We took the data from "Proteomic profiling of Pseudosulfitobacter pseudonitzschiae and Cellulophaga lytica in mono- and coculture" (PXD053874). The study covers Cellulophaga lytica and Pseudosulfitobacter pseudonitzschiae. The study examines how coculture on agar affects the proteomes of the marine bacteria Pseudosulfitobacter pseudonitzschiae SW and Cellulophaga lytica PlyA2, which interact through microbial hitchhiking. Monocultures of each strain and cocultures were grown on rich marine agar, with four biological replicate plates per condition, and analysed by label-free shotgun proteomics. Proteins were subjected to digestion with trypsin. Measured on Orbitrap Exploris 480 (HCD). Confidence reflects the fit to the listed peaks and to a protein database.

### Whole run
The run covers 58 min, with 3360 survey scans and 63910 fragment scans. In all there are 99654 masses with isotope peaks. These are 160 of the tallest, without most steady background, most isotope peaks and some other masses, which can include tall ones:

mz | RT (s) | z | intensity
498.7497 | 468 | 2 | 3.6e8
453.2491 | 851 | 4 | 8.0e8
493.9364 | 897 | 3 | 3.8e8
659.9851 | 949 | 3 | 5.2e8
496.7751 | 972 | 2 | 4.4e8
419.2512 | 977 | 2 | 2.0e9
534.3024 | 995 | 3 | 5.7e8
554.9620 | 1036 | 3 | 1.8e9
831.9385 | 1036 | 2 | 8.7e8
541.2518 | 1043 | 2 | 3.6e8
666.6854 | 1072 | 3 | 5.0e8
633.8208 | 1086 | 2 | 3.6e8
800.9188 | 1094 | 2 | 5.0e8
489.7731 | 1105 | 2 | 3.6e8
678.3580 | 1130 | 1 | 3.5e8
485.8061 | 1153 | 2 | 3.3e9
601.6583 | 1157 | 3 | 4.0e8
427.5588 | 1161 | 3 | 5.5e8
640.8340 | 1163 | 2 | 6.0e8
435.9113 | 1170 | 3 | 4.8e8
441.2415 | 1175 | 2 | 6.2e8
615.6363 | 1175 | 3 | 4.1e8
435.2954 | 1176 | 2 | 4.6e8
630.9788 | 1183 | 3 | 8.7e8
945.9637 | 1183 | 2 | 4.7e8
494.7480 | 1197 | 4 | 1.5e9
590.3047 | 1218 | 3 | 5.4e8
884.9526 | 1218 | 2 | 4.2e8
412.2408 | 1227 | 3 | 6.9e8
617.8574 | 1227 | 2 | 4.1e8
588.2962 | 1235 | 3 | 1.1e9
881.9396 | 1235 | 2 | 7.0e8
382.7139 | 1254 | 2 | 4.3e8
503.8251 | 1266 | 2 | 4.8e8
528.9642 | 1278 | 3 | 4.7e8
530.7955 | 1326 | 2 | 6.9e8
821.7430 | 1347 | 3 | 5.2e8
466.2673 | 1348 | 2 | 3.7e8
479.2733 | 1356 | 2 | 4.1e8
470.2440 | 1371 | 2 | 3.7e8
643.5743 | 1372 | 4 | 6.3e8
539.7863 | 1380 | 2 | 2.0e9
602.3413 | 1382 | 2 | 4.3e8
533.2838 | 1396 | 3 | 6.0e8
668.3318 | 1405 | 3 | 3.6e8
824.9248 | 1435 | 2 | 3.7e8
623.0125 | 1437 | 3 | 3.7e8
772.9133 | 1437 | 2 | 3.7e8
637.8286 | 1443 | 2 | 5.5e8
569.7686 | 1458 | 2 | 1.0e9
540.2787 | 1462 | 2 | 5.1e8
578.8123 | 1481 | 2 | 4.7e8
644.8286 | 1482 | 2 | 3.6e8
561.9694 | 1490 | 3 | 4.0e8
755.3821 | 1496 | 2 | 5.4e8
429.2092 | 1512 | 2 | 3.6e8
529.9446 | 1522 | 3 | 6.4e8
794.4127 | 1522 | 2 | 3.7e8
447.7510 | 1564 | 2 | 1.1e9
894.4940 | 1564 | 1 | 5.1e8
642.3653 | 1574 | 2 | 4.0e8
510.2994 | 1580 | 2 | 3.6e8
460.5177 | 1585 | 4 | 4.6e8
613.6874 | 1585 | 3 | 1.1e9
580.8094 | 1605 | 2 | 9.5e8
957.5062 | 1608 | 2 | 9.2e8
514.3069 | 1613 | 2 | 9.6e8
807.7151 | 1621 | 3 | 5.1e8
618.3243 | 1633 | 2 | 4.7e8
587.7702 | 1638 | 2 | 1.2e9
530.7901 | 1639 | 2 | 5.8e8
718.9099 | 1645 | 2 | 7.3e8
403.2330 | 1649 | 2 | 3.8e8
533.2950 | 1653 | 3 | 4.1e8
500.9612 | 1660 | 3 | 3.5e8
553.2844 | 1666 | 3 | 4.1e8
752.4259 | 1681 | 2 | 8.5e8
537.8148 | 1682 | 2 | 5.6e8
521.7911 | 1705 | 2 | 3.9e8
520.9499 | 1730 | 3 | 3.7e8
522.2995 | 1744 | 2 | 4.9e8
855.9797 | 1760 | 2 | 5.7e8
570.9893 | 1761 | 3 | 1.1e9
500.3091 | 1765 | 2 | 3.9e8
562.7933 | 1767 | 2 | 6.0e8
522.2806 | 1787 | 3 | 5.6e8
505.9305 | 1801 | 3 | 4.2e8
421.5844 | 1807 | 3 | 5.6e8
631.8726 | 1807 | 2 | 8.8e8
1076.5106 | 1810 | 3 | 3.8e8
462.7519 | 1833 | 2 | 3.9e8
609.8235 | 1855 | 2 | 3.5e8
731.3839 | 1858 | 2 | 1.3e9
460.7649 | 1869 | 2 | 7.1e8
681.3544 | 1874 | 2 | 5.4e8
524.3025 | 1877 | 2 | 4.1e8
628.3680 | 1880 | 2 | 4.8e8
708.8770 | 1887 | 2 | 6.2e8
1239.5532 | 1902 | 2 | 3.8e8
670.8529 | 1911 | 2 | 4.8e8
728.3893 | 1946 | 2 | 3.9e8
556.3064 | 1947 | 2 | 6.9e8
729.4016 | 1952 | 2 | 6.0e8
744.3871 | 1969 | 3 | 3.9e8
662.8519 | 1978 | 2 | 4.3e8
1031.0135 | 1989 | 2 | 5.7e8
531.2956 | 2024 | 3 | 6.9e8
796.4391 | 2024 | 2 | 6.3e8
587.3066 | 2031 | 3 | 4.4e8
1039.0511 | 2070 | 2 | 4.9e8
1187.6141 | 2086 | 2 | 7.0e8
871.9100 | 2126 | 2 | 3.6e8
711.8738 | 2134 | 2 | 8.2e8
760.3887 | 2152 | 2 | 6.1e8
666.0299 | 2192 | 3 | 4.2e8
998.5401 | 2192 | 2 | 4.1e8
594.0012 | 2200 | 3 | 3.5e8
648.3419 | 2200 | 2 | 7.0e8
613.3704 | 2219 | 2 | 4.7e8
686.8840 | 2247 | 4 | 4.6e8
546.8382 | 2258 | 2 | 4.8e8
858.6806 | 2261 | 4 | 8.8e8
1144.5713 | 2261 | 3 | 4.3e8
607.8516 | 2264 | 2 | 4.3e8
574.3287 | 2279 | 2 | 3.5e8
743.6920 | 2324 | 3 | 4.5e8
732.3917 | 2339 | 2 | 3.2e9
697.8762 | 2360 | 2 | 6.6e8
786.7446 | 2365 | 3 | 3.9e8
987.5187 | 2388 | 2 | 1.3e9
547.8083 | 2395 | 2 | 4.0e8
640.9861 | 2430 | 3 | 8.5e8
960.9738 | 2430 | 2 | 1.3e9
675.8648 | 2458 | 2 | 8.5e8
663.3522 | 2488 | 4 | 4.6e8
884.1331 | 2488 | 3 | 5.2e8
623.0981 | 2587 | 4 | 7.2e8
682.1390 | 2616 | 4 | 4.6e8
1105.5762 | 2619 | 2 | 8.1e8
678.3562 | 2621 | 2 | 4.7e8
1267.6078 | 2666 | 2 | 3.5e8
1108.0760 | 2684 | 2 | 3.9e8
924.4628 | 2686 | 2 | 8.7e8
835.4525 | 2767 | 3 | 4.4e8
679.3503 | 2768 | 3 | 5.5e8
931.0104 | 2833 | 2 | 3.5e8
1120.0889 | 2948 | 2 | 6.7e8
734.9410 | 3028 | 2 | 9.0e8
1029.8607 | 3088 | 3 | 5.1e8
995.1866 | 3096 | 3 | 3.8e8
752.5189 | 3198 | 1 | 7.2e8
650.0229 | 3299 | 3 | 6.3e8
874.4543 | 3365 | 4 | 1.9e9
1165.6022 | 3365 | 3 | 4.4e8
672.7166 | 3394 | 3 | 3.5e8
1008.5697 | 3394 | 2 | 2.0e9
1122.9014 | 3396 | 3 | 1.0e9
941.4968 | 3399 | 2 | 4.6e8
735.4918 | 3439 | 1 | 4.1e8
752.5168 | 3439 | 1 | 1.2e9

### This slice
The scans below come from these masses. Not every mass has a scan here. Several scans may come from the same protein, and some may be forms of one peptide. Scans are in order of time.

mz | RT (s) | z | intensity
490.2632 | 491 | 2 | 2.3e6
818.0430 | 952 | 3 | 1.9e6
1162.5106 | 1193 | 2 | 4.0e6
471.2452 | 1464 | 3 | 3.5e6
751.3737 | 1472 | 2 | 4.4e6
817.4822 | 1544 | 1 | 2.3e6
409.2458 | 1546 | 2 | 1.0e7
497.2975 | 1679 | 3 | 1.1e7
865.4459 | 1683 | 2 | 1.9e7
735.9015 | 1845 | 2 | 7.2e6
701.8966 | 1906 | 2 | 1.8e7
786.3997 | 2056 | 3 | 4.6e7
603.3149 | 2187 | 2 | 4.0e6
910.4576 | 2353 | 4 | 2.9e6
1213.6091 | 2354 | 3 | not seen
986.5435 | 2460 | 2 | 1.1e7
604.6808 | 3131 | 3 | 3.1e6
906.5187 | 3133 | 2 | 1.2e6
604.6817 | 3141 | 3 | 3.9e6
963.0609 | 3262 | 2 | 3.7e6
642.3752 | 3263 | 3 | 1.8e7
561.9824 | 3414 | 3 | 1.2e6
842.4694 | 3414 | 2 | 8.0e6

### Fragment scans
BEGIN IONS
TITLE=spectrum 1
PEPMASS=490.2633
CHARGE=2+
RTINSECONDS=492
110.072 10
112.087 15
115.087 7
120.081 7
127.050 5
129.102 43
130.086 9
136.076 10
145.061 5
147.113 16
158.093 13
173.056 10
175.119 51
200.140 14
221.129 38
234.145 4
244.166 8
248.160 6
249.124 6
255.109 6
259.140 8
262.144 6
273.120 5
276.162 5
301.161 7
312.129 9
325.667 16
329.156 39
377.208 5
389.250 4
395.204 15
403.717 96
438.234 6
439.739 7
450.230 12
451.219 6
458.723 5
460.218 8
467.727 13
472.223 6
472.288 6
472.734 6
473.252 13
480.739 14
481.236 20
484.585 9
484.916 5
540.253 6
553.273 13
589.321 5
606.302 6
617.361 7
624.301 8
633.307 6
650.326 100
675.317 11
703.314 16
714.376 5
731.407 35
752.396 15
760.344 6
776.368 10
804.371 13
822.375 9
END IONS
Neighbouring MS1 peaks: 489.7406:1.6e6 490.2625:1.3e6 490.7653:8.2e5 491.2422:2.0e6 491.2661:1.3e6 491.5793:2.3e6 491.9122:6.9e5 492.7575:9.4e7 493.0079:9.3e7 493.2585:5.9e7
Fragment ions:
120.081,imm F
129.102,y1-H2O
130.086,y1-NH3
147.113,y1
221.129,a2
249.124,b2
389.250,y3
439.739,y7^2
617.361,y5
714.376,y6-NH3
731.407,y6
Leading candidate: TFNEVNKK (fair, 80%); or other (speculative, 20%)

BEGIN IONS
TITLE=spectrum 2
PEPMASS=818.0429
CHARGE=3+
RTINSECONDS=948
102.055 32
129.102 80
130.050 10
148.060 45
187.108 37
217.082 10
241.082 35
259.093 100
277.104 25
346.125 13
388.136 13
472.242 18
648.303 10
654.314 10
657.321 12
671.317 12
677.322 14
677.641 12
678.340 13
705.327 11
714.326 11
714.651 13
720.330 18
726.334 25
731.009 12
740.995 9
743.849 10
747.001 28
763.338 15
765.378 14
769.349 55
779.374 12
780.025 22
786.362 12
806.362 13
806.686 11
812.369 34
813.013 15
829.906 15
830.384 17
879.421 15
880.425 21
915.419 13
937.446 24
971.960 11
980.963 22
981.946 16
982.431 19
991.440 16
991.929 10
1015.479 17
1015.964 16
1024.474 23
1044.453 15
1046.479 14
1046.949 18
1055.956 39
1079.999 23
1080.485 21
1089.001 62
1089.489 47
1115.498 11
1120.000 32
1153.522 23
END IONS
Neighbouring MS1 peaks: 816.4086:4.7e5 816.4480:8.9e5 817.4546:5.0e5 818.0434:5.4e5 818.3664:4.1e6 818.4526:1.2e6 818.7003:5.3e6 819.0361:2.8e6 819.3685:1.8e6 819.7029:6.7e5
Fragment ions:
102.055,imm E
129.102,y1-H2O
678.340,y7
714.326,b14-NH3^2
765.378,y8
812.369,precursor-NH3^3
879.421,y9
991.440,y10-NH3
1153.522,b23^2
Leading candidate: KAALTDELNNSGDDENSSANATSK (tentative, 60%); or other (tentative, 40%)
Source protein: Cell division protein FtsK/SpoIIIE (Celly_3034, F0RDA9), if the peptide is right

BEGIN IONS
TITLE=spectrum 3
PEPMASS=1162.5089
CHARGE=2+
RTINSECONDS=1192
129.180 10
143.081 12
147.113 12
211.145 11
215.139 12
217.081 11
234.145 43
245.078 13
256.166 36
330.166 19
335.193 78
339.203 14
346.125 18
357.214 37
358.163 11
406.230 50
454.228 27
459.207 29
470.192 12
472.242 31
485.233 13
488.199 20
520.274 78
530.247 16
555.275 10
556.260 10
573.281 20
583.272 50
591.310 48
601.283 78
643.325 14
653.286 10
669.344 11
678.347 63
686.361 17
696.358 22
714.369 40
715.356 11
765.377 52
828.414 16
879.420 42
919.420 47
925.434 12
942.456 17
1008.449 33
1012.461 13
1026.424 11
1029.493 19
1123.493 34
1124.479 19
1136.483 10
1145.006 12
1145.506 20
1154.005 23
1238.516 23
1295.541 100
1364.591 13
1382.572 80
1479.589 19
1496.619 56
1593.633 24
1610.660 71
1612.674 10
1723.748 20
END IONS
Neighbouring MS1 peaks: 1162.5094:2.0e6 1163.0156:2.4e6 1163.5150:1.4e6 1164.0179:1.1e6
Fragment ions:
143.081,b2
147.113,y1
215.139,int. LT
217.081,int. TD
234.145,y2
245.078,int. DE
256.166,b3
330.166,int. LTD
335.193,y3
339.203,b4-H2O
346.125,int. TDE
357.214,b4
358.163,int. DEL
406.230,y4
454.228,b5-H2O
459.207,int. LTDE
472.242,b5
520.274,y5
583.272,b6-H2O
591.310,y6
601.283,b6
678.347,y7
696.358,b7-H2O
714.369,b7
765.377,y8
828.414,b8
879.420,y9
925.434,b9-NH3
942.456,b9
1012.461,b10-NH3
1026.424,y20-NH3^2
1029.493,b10
1123.493,y11
1154.005,precursor-NH3^2
1238.516,y12
1295.541,y13
1382.572,y14
1479.589,y15-NH3
1496.619,y15
1593.633,y16-NH3
1610.660,y16
1723.748,y17
Leading candidate: AALTDELNNSGDDENSSANATSK (firm, 99%)
Source protein: Cell division protein FtsK/SpoIIIE (Celly_3034, F0RDA9)

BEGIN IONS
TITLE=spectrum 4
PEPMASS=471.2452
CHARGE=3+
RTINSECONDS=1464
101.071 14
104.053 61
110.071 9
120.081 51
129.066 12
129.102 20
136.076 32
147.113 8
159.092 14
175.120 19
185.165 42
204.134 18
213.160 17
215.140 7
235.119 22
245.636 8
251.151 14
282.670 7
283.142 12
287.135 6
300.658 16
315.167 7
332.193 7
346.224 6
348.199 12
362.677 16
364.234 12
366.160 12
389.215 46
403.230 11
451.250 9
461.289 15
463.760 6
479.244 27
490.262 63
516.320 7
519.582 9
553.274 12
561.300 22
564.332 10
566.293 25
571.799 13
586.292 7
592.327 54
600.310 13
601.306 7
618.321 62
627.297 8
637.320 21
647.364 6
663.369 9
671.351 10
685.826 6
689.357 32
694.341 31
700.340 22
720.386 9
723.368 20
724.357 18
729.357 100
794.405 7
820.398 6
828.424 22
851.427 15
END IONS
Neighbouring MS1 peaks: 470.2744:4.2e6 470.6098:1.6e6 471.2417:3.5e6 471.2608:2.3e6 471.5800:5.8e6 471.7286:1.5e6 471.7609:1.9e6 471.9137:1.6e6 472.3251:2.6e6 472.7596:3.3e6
Fragment ions:
101.071,imm Q
104.053,imm M
110.071,imm H
129.066,int. AG
129.102,y1-H2O
147.113,y1
204.134,y2
235.119,int. PH
245.636,y5^2
251.151,int. HL
287.135,int. TGQ
300.658,y7-H2O^2
315.167,y3-NH3
332.193,y3
364.234,int. HLL
366.160,b3
389.215,y4
451.250,a4
461.289,int. PHLL
479.244,b4
490.262,y5
561.300,y6
564.332,a5
592.327,b5
600.310,y7-H2O
618.321,y7
663.369,int. PHLLMA
671.351,y8-H2O
689.357,y8
723.368,b6
794.405,b7
820.398,y9
851.427,b8
Leading candidate: MPHLLMAGATGQGK (firm, 99%)
Source protein: Cell division protein FtsK/SpoIIIE (Celly_3034, F0RDA9)

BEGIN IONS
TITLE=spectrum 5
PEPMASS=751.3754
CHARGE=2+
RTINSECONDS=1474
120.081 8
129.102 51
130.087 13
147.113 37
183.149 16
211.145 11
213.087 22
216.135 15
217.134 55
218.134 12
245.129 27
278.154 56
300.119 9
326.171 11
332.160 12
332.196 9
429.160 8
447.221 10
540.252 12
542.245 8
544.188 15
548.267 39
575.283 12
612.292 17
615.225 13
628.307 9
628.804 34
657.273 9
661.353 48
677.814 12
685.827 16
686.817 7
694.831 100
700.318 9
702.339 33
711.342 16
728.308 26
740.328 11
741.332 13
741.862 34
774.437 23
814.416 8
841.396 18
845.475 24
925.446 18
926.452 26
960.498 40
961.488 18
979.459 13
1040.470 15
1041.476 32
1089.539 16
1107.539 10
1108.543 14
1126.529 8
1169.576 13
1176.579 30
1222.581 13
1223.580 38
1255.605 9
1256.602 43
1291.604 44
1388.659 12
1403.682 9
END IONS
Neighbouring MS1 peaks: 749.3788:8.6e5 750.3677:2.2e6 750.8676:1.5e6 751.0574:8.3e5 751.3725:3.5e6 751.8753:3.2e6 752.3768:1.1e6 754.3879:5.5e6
Fragment ions:
129.102,y1-H2O
130.087,y1-NH3
147.113,y1
183.149,a2
211.145,b2
213.087,int. PD
300.119,int. PDS
326.171,b3
332.196,y3
429.160,int. PDSE
447.221,y4
542.245,b5
544.188,int. PDSED
548.267,y5
615.225,int. PDSEDA
657.273,b6
661.353,y6
685.827,y13-H2O^2
694.831,y13^2
700.318,a7
728.308,b7
774.437,y7
841.396,b8
845.475,y8
960.498,y9
1089.539,y10
1176.579,y11
1291.604,y12
1388.659,y13
Leading candidate: LPDSEDAIITDNAK (firm, 99%)
Source protein: Cell division protein FtsK/SpoIIIE (Celly_3034, F0RDA9)

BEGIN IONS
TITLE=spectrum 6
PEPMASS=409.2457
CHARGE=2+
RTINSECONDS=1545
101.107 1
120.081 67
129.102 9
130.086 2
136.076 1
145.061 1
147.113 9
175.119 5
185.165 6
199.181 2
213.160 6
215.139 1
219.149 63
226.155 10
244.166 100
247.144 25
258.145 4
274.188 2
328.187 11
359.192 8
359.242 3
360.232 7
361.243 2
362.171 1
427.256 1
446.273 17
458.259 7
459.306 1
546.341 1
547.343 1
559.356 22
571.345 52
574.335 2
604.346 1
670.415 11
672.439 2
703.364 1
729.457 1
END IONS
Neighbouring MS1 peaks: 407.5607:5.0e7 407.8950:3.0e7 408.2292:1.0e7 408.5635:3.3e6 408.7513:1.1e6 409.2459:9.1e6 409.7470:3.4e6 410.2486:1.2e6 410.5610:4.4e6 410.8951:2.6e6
Fragment ions:
101.107,imm K
120.081,imm F
129.102,y1-H2O
130.086,y1-NH3
147.113,y1
185.165,int. VL-CO
213.160,int. VL
219.149,a2
226.155,y2-H2O
244.166,y2
247.144,b2
328.187,int. LVD
359.192,y3
360.232,b3
427.256,int. VLVD
458.259,y4
571.345,y5
670.415,y6
Leading candidate: FVLVDPK (firm, 99%)
Source protein: Cell division protein FtsK/SpoIIIE (Celly_3034, F0RDA9)

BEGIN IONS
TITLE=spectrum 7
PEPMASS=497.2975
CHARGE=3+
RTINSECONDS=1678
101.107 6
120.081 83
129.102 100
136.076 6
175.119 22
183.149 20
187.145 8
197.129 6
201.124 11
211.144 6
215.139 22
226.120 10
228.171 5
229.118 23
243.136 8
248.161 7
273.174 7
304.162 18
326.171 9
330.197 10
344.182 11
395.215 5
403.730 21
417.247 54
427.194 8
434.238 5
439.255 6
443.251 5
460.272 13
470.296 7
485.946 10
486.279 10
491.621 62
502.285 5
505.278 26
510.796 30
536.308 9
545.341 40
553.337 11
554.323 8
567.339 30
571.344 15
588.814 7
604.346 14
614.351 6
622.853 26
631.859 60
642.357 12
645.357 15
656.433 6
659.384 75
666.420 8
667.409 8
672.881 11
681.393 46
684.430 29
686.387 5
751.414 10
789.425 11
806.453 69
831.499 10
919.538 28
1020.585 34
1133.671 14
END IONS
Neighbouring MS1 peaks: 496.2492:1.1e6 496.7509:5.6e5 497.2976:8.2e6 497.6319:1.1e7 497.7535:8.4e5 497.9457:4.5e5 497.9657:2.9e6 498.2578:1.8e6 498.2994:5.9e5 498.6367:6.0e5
Fragment ions:
101.107,a1
120.081,imm F
175.119,y1
187.145,int. LT-CO
197.129,int. LT-H2O
201.124,int. VE-CO
211.144,b2-NH3
215.139,int. LT
228.171,b2
229.118,int. VE
243.136,int. EL
273.174,y4^2
304.162,y2
326.171,int. ELT-H2O
330.197,y5^2
344.182,int. ELT
395.215,y6-NH3^2
403.730,y6^2
417.247,y3
443.251,int. VELT
460.272,y7^2
470.296,b4
491.621,precursor-NH3^3
502.285,y8-NH3^2
510.796,y8^2
545.341,y4
553.337,b5-H2O
554.323,b5-NH3
567.339,y9^2
571.344,b5
622.853,y10-H2O^2
631.859,y10^2
642.357,y5-NH3
656.433,a6
659.384,y5
666.420,b6-H2O
667.409,b6-NH3
672.881,y11-NH3^2
681.393,y11^2
684.430,b6
789.425,y6-NH3
806.453,y6
831.499,b7
919.538,y7
1020.585,y8
1133.671,y9
Leading candidate: KVELTLFNKIER (firm, 99%)
Source protein: Cell division protein FtsK/SpoIIIE (Celly_3034, F0RDA9)
Another precursor seems to contribute: ENFVAWTK, charge 2, m/z 497.75; its peaks: y2 248.161, y3 434.238, y4 505.278, y5 604.346, y6 751.414

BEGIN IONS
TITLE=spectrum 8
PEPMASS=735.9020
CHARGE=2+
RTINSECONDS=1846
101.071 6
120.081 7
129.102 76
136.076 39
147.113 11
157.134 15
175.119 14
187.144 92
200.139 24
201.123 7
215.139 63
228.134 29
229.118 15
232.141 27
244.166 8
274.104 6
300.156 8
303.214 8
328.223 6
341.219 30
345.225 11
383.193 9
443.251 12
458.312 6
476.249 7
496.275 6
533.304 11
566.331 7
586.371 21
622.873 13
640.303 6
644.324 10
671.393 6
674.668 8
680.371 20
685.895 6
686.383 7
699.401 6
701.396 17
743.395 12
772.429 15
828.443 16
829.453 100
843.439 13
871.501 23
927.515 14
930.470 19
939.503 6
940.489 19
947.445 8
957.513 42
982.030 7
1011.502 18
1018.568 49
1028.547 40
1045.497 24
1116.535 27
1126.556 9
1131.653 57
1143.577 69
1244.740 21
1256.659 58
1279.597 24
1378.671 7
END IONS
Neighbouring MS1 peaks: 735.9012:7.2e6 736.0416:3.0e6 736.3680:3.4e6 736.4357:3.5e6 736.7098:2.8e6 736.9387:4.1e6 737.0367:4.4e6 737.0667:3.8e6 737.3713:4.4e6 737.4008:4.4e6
Fragment ions:
101.071,imm Q
175.119,y1
187.144,a2
201.123,int. LD-CO
215.139,b2
229.118,int. LD
232.141,y2
300.156,int. LDA
328.223,b3
345.225,y3
443.251,b4
458.312,y4
496.275,b5-H2O
586.371,y5
701.396,y6
772.429,y7
829.453,y8
939.503,y9-H2O
940.489,y9-NH3
957.513,y9
1028.547,y10
1143.577,y11
1256.659,y12
Leading candidate: TILDAQGADQLIGR (firm, 99%)
Source protein: Cell division protein FtsK/SpoIIIE (Celly_3034, F0RDA9)
Another precursor seems to contribute: AIKSGELEVYADSYFTEKR, charge 3, m/z 736.04; its peaks: y2 303.214, y4 533.304, y5 680.371, b7 699.401, b8 828.443, y6 843.439, b9 927.515, y7 930.470, y8 1045.497, y9 1116.535, y10 1279.597, y11 1378.671

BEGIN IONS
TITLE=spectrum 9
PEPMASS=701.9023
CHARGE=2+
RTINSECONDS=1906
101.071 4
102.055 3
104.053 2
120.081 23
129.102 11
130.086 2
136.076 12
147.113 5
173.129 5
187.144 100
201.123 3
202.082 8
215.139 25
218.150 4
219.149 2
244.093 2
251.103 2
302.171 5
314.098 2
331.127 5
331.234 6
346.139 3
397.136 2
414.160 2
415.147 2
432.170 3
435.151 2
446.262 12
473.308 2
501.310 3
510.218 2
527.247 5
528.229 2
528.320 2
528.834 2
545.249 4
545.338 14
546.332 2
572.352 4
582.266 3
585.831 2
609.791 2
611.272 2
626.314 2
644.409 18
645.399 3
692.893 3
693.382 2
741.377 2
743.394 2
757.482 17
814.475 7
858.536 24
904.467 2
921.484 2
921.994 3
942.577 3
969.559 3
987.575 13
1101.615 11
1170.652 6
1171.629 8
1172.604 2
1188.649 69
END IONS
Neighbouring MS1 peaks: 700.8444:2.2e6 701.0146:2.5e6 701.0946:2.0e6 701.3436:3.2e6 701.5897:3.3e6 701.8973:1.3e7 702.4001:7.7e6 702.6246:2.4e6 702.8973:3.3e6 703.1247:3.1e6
Fragment ions:
102.055,imm E
129.102,y1-H2O
130.086,y1-NH3
147.113,y1
187.144,a2
201.123,y2-NH3
202.082,int. SN
215.139,b2
218.150,y2
244.093,int. NE
302.171,b3
331.127,int. SNE
331.234,y3
432.170,int. SNET
446.262,y4
527.247,b5-H2O
528.229,b5-NH3
692.893,precursor-H2O^2
693.382,precursor-NH3^2
741.377,b7-H2O
757.482,y7
858.536,y8
969.559,y9-H2O
987.575,y9
1101.615,y10
1171.629,y11-NH3
1188.649,y11
Leading candidate: TISNETLVVDLAK (good, 90%)
Source protein: Cell division protein FtsK/SpoIIIE (Celly_3034, F0RDA9)

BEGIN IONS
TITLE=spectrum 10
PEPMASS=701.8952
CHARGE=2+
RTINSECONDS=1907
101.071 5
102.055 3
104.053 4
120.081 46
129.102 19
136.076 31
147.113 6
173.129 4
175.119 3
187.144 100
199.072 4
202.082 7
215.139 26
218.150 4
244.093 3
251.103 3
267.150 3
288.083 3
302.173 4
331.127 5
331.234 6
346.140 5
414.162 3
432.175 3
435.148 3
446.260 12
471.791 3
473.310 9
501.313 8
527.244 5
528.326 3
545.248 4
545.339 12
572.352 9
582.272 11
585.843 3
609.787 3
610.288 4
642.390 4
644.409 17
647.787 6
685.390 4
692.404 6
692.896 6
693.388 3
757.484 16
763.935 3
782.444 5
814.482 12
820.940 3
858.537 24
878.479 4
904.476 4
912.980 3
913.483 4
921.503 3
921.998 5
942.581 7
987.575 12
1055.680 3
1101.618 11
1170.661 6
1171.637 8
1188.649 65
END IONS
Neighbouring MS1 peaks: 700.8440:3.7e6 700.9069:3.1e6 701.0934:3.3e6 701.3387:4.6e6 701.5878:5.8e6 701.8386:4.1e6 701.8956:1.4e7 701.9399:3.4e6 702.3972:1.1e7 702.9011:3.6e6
Same precursor as scan 9 and at about the same time. The peaks in common include that scan's y2, y3, y4, y7, y8, y9, y10 and y11.
Fragment ions:
102.055,imm E
129.102,y1-H2O
147.113,y1
187.144,a2
202.082,int. SN
215.139,b2
218.150,y2
244.093,int. NE
302.173,b3
331.127,int. SNE
331.234,y3
432.175,int. SNET
446.260,y4
527.244,b5-H2O
545.248,b5
545.339,y5
644.409,y6
692.896,precursor-H2O^2
693.388,precursor-NH3^2
757.484,y7
858.537,y8
987.575,y9
1101.618,y10
1171.637,y11-NH3
1188.649,y11
Leading candidate: TISNETLVVDLAK (firm, 99%)
Source protein: Cell division protein FtsK/SpoIIIE (Celly_3034, F0RDA9)

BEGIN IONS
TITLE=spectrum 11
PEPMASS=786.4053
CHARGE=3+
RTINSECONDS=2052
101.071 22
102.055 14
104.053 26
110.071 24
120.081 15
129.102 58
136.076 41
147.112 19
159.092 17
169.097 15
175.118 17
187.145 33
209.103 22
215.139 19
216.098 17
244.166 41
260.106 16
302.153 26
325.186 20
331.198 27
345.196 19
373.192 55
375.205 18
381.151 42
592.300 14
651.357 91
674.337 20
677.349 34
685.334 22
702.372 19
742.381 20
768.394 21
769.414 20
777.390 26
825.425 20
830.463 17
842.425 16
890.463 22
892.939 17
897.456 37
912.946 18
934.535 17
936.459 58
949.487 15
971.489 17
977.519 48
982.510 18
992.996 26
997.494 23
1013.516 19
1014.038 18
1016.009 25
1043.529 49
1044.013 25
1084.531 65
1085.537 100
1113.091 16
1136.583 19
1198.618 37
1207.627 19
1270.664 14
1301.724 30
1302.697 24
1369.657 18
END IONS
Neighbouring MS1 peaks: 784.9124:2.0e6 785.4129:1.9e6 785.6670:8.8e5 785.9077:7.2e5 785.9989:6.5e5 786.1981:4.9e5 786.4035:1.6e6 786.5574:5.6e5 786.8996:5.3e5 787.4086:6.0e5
Fragment ions: -
Leading candidate: not identified

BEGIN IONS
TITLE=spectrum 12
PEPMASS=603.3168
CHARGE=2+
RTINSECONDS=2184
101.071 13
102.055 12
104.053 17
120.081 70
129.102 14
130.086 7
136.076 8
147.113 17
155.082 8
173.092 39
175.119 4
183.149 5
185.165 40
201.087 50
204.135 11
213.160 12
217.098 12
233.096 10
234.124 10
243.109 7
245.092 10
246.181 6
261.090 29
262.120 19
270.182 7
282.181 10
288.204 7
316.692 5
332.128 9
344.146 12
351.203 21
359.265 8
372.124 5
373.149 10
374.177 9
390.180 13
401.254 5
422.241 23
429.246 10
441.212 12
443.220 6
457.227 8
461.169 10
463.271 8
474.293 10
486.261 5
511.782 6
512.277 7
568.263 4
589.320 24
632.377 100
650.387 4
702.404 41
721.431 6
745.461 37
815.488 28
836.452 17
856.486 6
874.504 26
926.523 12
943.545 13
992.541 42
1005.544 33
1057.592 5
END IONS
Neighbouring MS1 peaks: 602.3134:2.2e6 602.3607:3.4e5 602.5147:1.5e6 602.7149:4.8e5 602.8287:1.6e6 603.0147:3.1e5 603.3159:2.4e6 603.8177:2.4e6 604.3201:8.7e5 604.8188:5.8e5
Fragment ions:
102.055,imm E
104.053,imm M
120.081,imm F
129.102,y1-H2O
130.086,y1-NH3
147.113,y1
173.092,a2
201.087,b2
204.135,y2
233.096,int. EM-CO
261.090,int. EM
282.181,int. PIA
316.692,y6^2
332.128,b3
351.203,y3
374.177,int. MEL
422.241,y4
429.246,y8-NH3^2
461.169,b4
632.377,y6
745.461,y7
856.486,y8-H2O
874.504,y8
1005.544,y9
Leading candidate: AEMELPIAFGK (firm, 99%)
Source protein: Cell division protein FtsK/SpoIIIE (Celly_3034, F0RDA9)

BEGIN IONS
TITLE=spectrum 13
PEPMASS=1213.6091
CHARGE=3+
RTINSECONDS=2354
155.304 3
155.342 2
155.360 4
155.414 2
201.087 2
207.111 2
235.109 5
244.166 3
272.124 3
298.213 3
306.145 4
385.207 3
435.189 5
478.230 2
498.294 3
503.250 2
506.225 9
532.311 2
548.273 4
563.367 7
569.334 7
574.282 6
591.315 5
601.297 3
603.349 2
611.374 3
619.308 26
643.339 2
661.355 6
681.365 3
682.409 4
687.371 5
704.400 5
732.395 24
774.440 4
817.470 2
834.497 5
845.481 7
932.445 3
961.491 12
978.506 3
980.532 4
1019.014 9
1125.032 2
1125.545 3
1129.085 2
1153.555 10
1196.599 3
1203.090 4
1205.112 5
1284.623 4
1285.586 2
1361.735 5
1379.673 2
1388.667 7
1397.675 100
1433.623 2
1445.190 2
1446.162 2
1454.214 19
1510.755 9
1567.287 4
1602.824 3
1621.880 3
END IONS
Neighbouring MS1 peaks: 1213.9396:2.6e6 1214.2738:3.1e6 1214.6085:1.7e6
Fragment ions:
201.087,int. AE
207.111,a2
235.109,b2
272.124,int. AEA
298.213,int. ALL
306.145,b3
385.207,int. AEAL
435.189,b4
478.230,a5
503.250,int. LPEY
506.225,b5
563.367,y4
591.315,a6
601.297,b6-H2O
619.308,b6
681.365,y11^2
704.400,a7
732.395,b7
817.470,y6-NH3
834.497,y6
845.481,b8
961.491,y17^2
1019.014,y18^2
1153.555,y21^2
1203.090,y22^2
1284.623,y23^2
1361.735,y11
1388.667,y25-H2O^2
1397.675,y25^2
1454.214,y26^2
1510.755,y27^2
1567.287,y28^2
Leading candidate: AYAEALLLPEYVGPDDSGTSIDNNIADRDKLFR (firm, 99%)
Source protein: Cell division protein FtsK/SpoIIIE (Celly_3034, F0RDA9)

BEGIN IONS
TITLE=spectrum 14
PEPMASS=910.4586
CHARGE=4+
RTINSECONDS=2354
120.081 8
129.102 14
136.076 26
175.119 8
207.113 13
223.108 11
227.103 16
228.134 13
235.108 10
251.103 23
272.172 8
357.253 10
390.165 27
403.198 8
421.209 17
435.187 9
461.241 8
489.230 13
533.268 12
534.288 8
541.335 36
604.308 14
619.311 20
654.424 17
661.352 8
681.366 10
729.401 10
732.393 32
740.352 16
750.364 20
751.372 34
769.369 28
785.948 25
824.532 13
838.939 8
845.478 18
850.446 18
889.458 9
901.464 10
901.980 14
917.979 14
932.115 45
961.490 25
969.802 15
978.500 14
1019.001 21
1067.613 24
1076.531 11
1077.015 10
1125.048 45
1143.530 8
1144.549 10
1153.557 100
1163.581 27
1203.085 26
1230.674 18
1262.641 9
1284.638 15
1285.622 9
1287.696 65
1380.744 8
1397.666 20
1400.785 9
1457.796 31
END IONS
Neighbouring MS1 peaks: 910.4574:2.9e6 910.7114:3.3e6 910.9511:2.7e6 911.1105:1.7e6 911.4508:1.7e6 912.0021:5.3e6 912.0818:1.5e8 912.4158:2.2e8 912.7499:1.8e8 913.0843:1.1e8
Same neutral mass as scan 13, in a different charge state and at about the same time. Recurring here: scan 13's b8, y11^2, y17^2, y18^2, y21^2, y22^2, y23^2 and y25^2.
Fragment ions:
120.081,imm F
136.076,imm Y
175.119,y1
207.113,a2
227.103,int. PE
228.134,int. NI
235.108,b2
390.165,int. PEY
435.187,b4
619.311,b6
681.366,y11^2
732.393,b7
750.364,y20^3
769.369,y21^3
838.939,y14^2
845.478,b8
889.458,y15^2
917.979,y16^2
932.115,y25^3
961.490,y17^2
969.802,y26^3
1019.001,y18^2
1076.531,y19^2
1125.048,y20^2
1144.549,y21-H2O^2
1153.557,y21^2
1203.085,y22^2
1230.674,y10-NH3
1284.638,y23^2
1397.666,y25^2
Leading candidate: AYAEALLLPEYVGPDDSGTSIDNNIADRDKLFR (firm, 99%)
Source protein: Cell division protein FtsK/SpoIIIE (Celly_3034, F0RDA9)

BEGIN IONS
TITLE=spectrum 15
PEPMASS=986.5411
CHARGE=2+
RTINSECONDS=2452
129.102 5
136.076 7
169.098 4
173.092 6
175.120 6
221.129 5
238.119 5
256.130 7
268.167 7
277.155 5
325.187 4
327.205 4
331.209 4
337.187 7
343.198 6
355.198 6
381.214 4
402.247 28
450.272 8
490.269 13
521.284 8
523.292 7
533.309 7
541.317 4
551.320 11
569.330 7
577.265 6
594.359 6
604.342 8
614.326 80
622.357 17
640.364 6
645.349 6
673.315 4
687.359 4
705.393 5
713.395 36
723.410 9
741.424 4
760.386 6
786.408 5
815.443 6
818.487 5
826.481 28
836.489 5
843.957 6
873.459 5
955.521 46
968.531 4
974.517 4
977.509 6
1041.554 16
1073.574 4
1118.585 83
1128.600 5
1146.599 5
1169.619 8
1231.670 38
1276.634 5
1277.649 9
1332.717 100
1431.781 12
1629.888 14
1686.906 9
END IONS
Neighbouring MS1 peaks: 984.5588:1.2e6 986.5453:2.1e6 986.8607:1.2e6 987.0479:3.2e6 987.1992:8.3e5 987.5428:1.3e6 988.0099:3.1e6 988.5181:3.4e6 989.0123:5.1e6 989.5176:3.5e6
Fragment ions:
136.076,imm Y
173.092,b2
175.120,y1
238.119,int. GPT-H2O
256.130,int. GPT
268.167,b3-H2O
277.155,int. LY
325.187,b4-H2O
331.209,y3
343.198,b4
355.198,int. GPTV
402.247,y4
523.292,b6-H2O
614.326,y6
622.357,b7-H2O
640.364,b7
713.395,y7
723.410,b8-H2O
815.443,y15^2
826.481,y8
836.489,b9-H2O
843.957,y16^2
955.521,y9
1118.585,y10
1128.600,b11-H2O
1146.599,b11
1231.670,y11
1332.717,y12
1431.781,y13
1629.888,y15
1686.906,y16
Leading candidate: ATIGPTVTLYEIVPDAGVR (firm, 99%)
Source protein: Cell division protein FtsK/SpoIIIE (Celly_3034, F0RDA9)

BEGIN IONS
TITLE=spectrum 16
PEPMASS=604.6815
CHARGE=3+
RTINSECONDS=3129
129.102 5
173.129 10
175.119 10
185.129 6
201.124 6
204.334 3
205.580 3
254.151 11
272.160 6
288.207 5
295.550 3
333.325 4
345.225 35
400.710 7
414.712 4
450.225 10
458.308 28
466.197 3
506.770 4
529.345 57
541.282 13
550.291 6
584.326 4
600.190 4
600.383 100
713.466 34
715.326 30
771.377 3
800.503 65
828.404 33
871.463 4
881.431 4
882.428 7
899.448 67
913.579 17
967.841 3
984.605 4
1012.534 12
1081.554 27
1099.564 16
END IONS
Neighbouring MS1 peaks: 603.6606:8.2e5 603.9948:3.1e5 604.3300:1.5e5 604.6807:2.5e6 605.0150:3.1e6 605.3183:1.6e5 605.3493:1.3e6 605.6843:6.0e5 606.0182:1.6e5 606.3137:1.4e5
Fragment ions:
173.129,int. LS-CO
175.119,y1
185.129,int. IA
201.124,int. LS
254.151,int. ALS-H2O
272.160,int. ALS
288.207,y2
345.225,y3
414.712,b7^2
450.225,b8^2
458.308,y4
506.770,b9^2
529.345,y5
541.282,b10-H2O^2
550.291,b10^2
600.383,y6
713.466,y7
715.326,b6
800.503,y8
828.404,b7
881.431,b8-H2O
882.428,b8-NH3
899.448,b8
913.579,y9
984.605,y10
1012.534,b9
1081.554,b10-H2O
1099.564,b10
Leading candidate: KNLEDDIALSLAALGIR (firm, 99%)
Source protein: Cell division protein FtsK/SpoIIIE (Celly_3034, F0RDA9)

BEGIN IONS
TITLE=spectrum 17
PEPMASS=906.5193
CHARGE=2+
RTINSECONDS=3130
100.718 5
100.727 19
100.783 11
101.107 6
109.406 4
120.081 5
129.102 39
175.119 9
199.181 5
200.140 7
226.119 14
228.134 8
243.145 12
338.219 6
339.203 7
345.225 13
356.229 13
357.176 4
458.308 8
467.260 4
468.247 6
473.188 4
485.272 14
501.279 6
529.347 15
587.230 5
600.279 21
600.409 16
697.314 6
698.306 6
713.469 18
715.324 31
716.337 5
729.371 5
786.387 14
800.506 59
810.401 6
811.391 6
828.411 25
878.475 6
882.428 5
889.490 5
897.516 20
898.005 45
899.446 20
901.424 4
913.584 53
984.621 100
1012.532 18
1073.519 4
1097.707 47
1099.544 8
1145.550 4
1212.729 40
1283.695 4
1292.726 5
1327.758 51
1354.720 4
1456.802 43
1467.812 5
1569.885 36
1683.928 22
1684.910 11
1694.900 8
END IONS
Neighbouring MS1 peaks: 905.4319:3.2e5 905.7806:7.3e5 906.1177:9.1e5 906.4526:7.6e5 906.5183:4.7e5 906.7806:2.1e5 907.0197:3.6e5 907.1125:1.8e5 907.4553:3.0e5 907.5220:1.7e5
Same neutral mass as scan 16, in a different charge state and at about the same time. Shared peaks include that scan's y1, y3, y4, y5, y7, y8, y9 and y10.
Fragment ions:
101.107,a1
175.119,y1
200.140,int. NL-CO
226.119,b2-NH3
228.134,int. NL
243.145,b2
338.219,b3-H2O
339.203,b3-NH3
345.225,y3
356.229,b3
357.176,int. NLE
458.308,y4
467.260,b4-H2O
468.247,b4-NH3
473.188,int. LEDD
485.272,b4
529.347,y5
697.314,b6-H2O
698.306,b6-NH3
713.469,y7
715.324,b6
800.506,y8
810.401,b7-H2O
811.391,b7-NH3
828.411,b7
882.428,b8-NH3
897.516,precursor-H2O^2
898.005,precursor-NH3^2
899.446,b8
913.584,y9
984.621,y10
1012.532,b9
1097.707,y11
1212.729,y12
1283.695,b12
1327.758,y13
1354.720,b13
1456.802,y14
1467.812,b14
1569.885,y15
1683.928,y16
Leading candidate: KNLEDDIALSLAALGIR (firm, 99%)
Source protein: Cell division protein FtsK/SpoIIIE (Celly_3034, F0RDA9)

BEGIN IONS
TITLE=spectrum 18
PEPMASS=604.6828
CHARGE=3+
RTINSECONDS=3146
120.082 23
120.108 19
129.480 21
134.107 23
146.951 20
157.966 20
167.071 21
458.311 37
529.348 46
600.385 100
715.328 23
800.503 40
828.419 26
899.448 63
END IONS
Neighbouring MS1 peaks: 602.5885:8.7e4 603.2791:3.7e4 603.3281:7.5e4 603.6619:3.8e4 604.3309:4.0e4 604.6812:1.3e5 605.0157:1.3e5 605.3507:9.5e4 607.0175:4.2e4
Same neutral mass as scan 17, at another charge and at about the same time. Shared peaks include that scan's b6, b7, b8, y4, y5 and y8.
Fragment ions:
458.311,y4
529.348,y5
600.385,y6
715.328,b6
800.503,y8
828.419,b7
899.448,b8
Leading candidate: KNLEDDIALSLAALGIR (good, 90%)
Source protein: Cell division protein FtsK/SpoIIIE (Celly_3034, F0RDA9)

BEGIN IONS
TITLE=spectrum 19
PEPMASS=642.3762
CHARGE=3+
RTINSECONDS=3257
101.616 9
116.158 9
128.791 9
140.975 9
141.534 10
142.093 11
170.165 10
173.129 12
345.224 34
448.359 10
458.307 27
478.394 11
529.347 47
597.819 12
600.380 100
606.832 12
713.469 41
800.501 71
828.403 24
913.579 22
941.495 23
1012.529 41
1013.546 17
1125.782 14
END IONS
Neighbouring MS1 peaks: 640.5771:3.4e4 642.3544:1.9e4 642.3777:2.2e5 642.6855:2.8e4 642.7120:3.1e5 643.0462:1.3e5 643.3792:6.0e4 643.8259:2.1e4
Against scan 18, the neutral mass is about 113.08 Da heavier. Recurring here: that scan's y4, y5, y6 and y8. Moved by the same mass: scan 18's b6 to 828.403 (b7 here), b7 to 941.495 (b8 here), b8 to 1012.529 (b9 here).
Fragment ions:
345.224,y3
458.307,y4
529.347,y5
597.819,b11-H2O^2
600.380,y6
606.832,b11^2
713.469,y7
800.501,y8
828.403,b7
913.579,y9
941.495,b8
1012.529,b9
Leading candidate: IKNLEDDIALSLAALGIR (firm, 99%)
Source protein: Cell division protein FtsK/SpoIIIE (Celly_3034, F0RDA9)

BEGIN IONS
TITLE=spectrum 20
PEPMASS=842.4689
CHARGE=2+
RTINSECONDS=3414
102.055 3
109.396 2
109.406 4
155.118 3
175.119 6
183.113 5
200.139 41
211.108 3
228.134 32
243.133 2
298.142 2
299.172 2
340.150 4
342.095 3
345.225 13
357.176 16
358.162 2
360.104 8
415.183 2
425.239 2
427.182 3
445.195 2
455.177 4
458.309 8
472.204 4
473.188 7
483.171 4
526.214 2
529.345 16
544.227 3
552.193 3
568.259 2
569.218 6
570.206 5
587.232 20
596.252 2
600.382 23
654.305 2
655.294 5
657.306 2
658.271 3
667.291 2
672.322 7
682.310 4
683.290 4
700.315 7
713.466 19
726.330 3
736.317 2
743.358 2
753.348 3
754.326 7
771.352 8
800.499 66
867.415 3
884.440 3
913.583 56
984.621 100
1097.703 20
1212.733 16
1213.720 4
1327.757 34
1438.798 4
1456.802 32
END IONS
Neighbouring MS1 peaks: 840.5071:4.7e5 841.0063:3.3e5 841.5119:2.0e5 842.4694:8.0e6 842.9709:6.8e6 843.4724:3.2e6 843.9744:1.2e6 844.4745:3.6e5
Against scan 16, the neutral mass is about 128.10 Da lighter. Shared peaks include scan 16's y3, y4, y5, y6, y7, y8, y9 and y10. Moved by the same mass: that scan's b6 to 587.232 (b5 here), b7 to 700.315 (b6 here), b8 to 771.352 (b7 here), b9 to 884.440 (b8 here).
Fragment ions:
102.055,imm E
175.119,y1
200.139,a2
211.108,b2-NH3
228.134,b2
243.133,int. LE
340.150,b3-NH3
342.095,int. EDD-H2O
345.225,y3
357.176,b3
358.162,int. LED
360.104,int. EDD
415.183,int. DDIA
455.177,b4-NH3
458.309,y4
472.204,b4
473.188,int. LEDD
529.345,y5
569.218,b5-H2O
570.206,b5-NH3
587.232,b5
600.382,y6
672.322,a6
682.310,b6-H2O
683.290,b6-NH3
700.315,b6
713.466,y7
743.358,a7
753.348,b7-H2O
754.326,b7-NH3
771.352,b7
800.499,y8
867.415,b8-NH3
884.440,b8
913.583,y9
984.621,y10
1097.703,y11
1212.733,y12
1327.757,y13
1438.798,y14-H2O
1456.802,y14
Leading candidate: NLEDDIALSLAALGIR (firm, 99%)
Source protein: Cell division protein FtsK/SpoIIIE (Celly_3034, F0RDA9)

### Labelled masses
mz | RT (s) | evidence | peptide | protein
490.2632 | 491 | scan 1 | TFNEVNKK (uncertain) | -
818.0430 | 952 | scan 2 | KAALTDELNNSGDDENSSANATSK (uncertain) | Cell division protein FtsK/SpoIIIE (F0RDA9), if the peptide is right
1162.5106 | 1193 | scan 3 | AALTDELNNSGDDENSSANATSK | Cell division protein FtsK/SpoIIIE (F0RDA9)
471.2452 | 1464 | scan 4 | MPHLLMAGATGQGK | Cell division protein FtsK/SpoIIIE (F0RDA9)
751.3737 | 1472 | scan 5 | LPDSEDAIITDNAK | Cell division protein FtsK/SpoIIIE (F0RDA9)
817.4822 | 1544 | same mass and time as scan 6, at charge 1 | FVLVDPK | Cell division protein FtsK/SpoIIIE (F0RDA9)
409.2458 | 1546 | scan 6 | FVLVDPK | Cell division protein FtsK/SpoIIIE (F0RDA9)
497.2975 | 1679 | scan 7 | KVELTLFNKIER | Cell division protein FtsK/SpoIIIE (F0RDA9)
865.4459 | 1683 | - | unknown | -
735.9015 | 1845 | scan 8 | TILDAQGADQLIGR | Cell division protein FtsK/SpoIIIE (F0RDA9)
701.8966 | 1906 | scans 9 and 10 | TISNETLVVDLAK | Cell division protein FtsK/SpoIIIE (F0RDA9)
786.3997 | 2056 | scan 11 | unknown | -
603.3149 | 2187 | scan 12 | AEMELPIAFGK | Cell division protein FtsK/SpoIIIE (F0RDA9)
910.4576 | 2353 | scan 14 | AYAEALLLPEYVGPDDSGTSIDNNIADRDKLFR | Cell division protein FtsK/SpoIIIE (F0RDA9)
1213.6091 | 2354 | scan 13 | AYAEALLLPEYVGPDDSGTSIDNNIADRDKLFR | Cell division protein FtsK/SpoIIIE (F0RDA9)
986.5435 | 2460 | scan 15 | ATIGPTVTLYEIVPDAGVR | Cell division protein FtsK/SpoIIIE (F0RDA9)
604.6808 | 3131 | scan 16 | KNLEDDIALSLAALGIR | Cell division protein FtsK/SpoIIIE (F0RDA9)
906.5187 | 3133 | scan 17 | KNLEDDIALSLAALGIR | Cell division protein FtsK/SpoIIIE (F0RDA9)
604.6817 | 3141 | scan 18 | KNLEDDIALSLAALGIR | Cell division protein FtsK/SpoIIIE (F0RDA9)
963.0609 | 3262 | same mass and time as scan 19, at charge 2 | IKNLEDDIALSLAALGIR | Cell division protein FtsK/SpoIIIE (F0RDA9)
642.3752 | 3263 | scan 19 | IKNLEDDIALSLAALGIR | Cell division protein FtsK/SpoIIIE (F0RDA9)
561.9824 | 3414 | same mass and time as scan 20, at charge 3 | NLEDDIALSLAALGIR | Cell division protein FtsK/SpoIIIE (F0RDA9)
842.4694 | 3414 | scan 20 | NLEDDIALSLAALGIR | Cell division protein FtsK/SpoIIIE (F0RDA9)

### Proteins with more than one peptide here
- Scans 3, 4, 5, 6, 7, 8, 9, 10, 12, 13, 14, 15, 16, 17, 18, 19 and 20: 13 peptides of Cell division protein FtsK/SpoIIIE (Celly_3034, F0RDA9). These scans cover residues 196-218, 358-376, 380-397, 434-471, 493-511, 517-530, 653-666 and 702-734 of its 803 residues. Scan 2 may belong here too.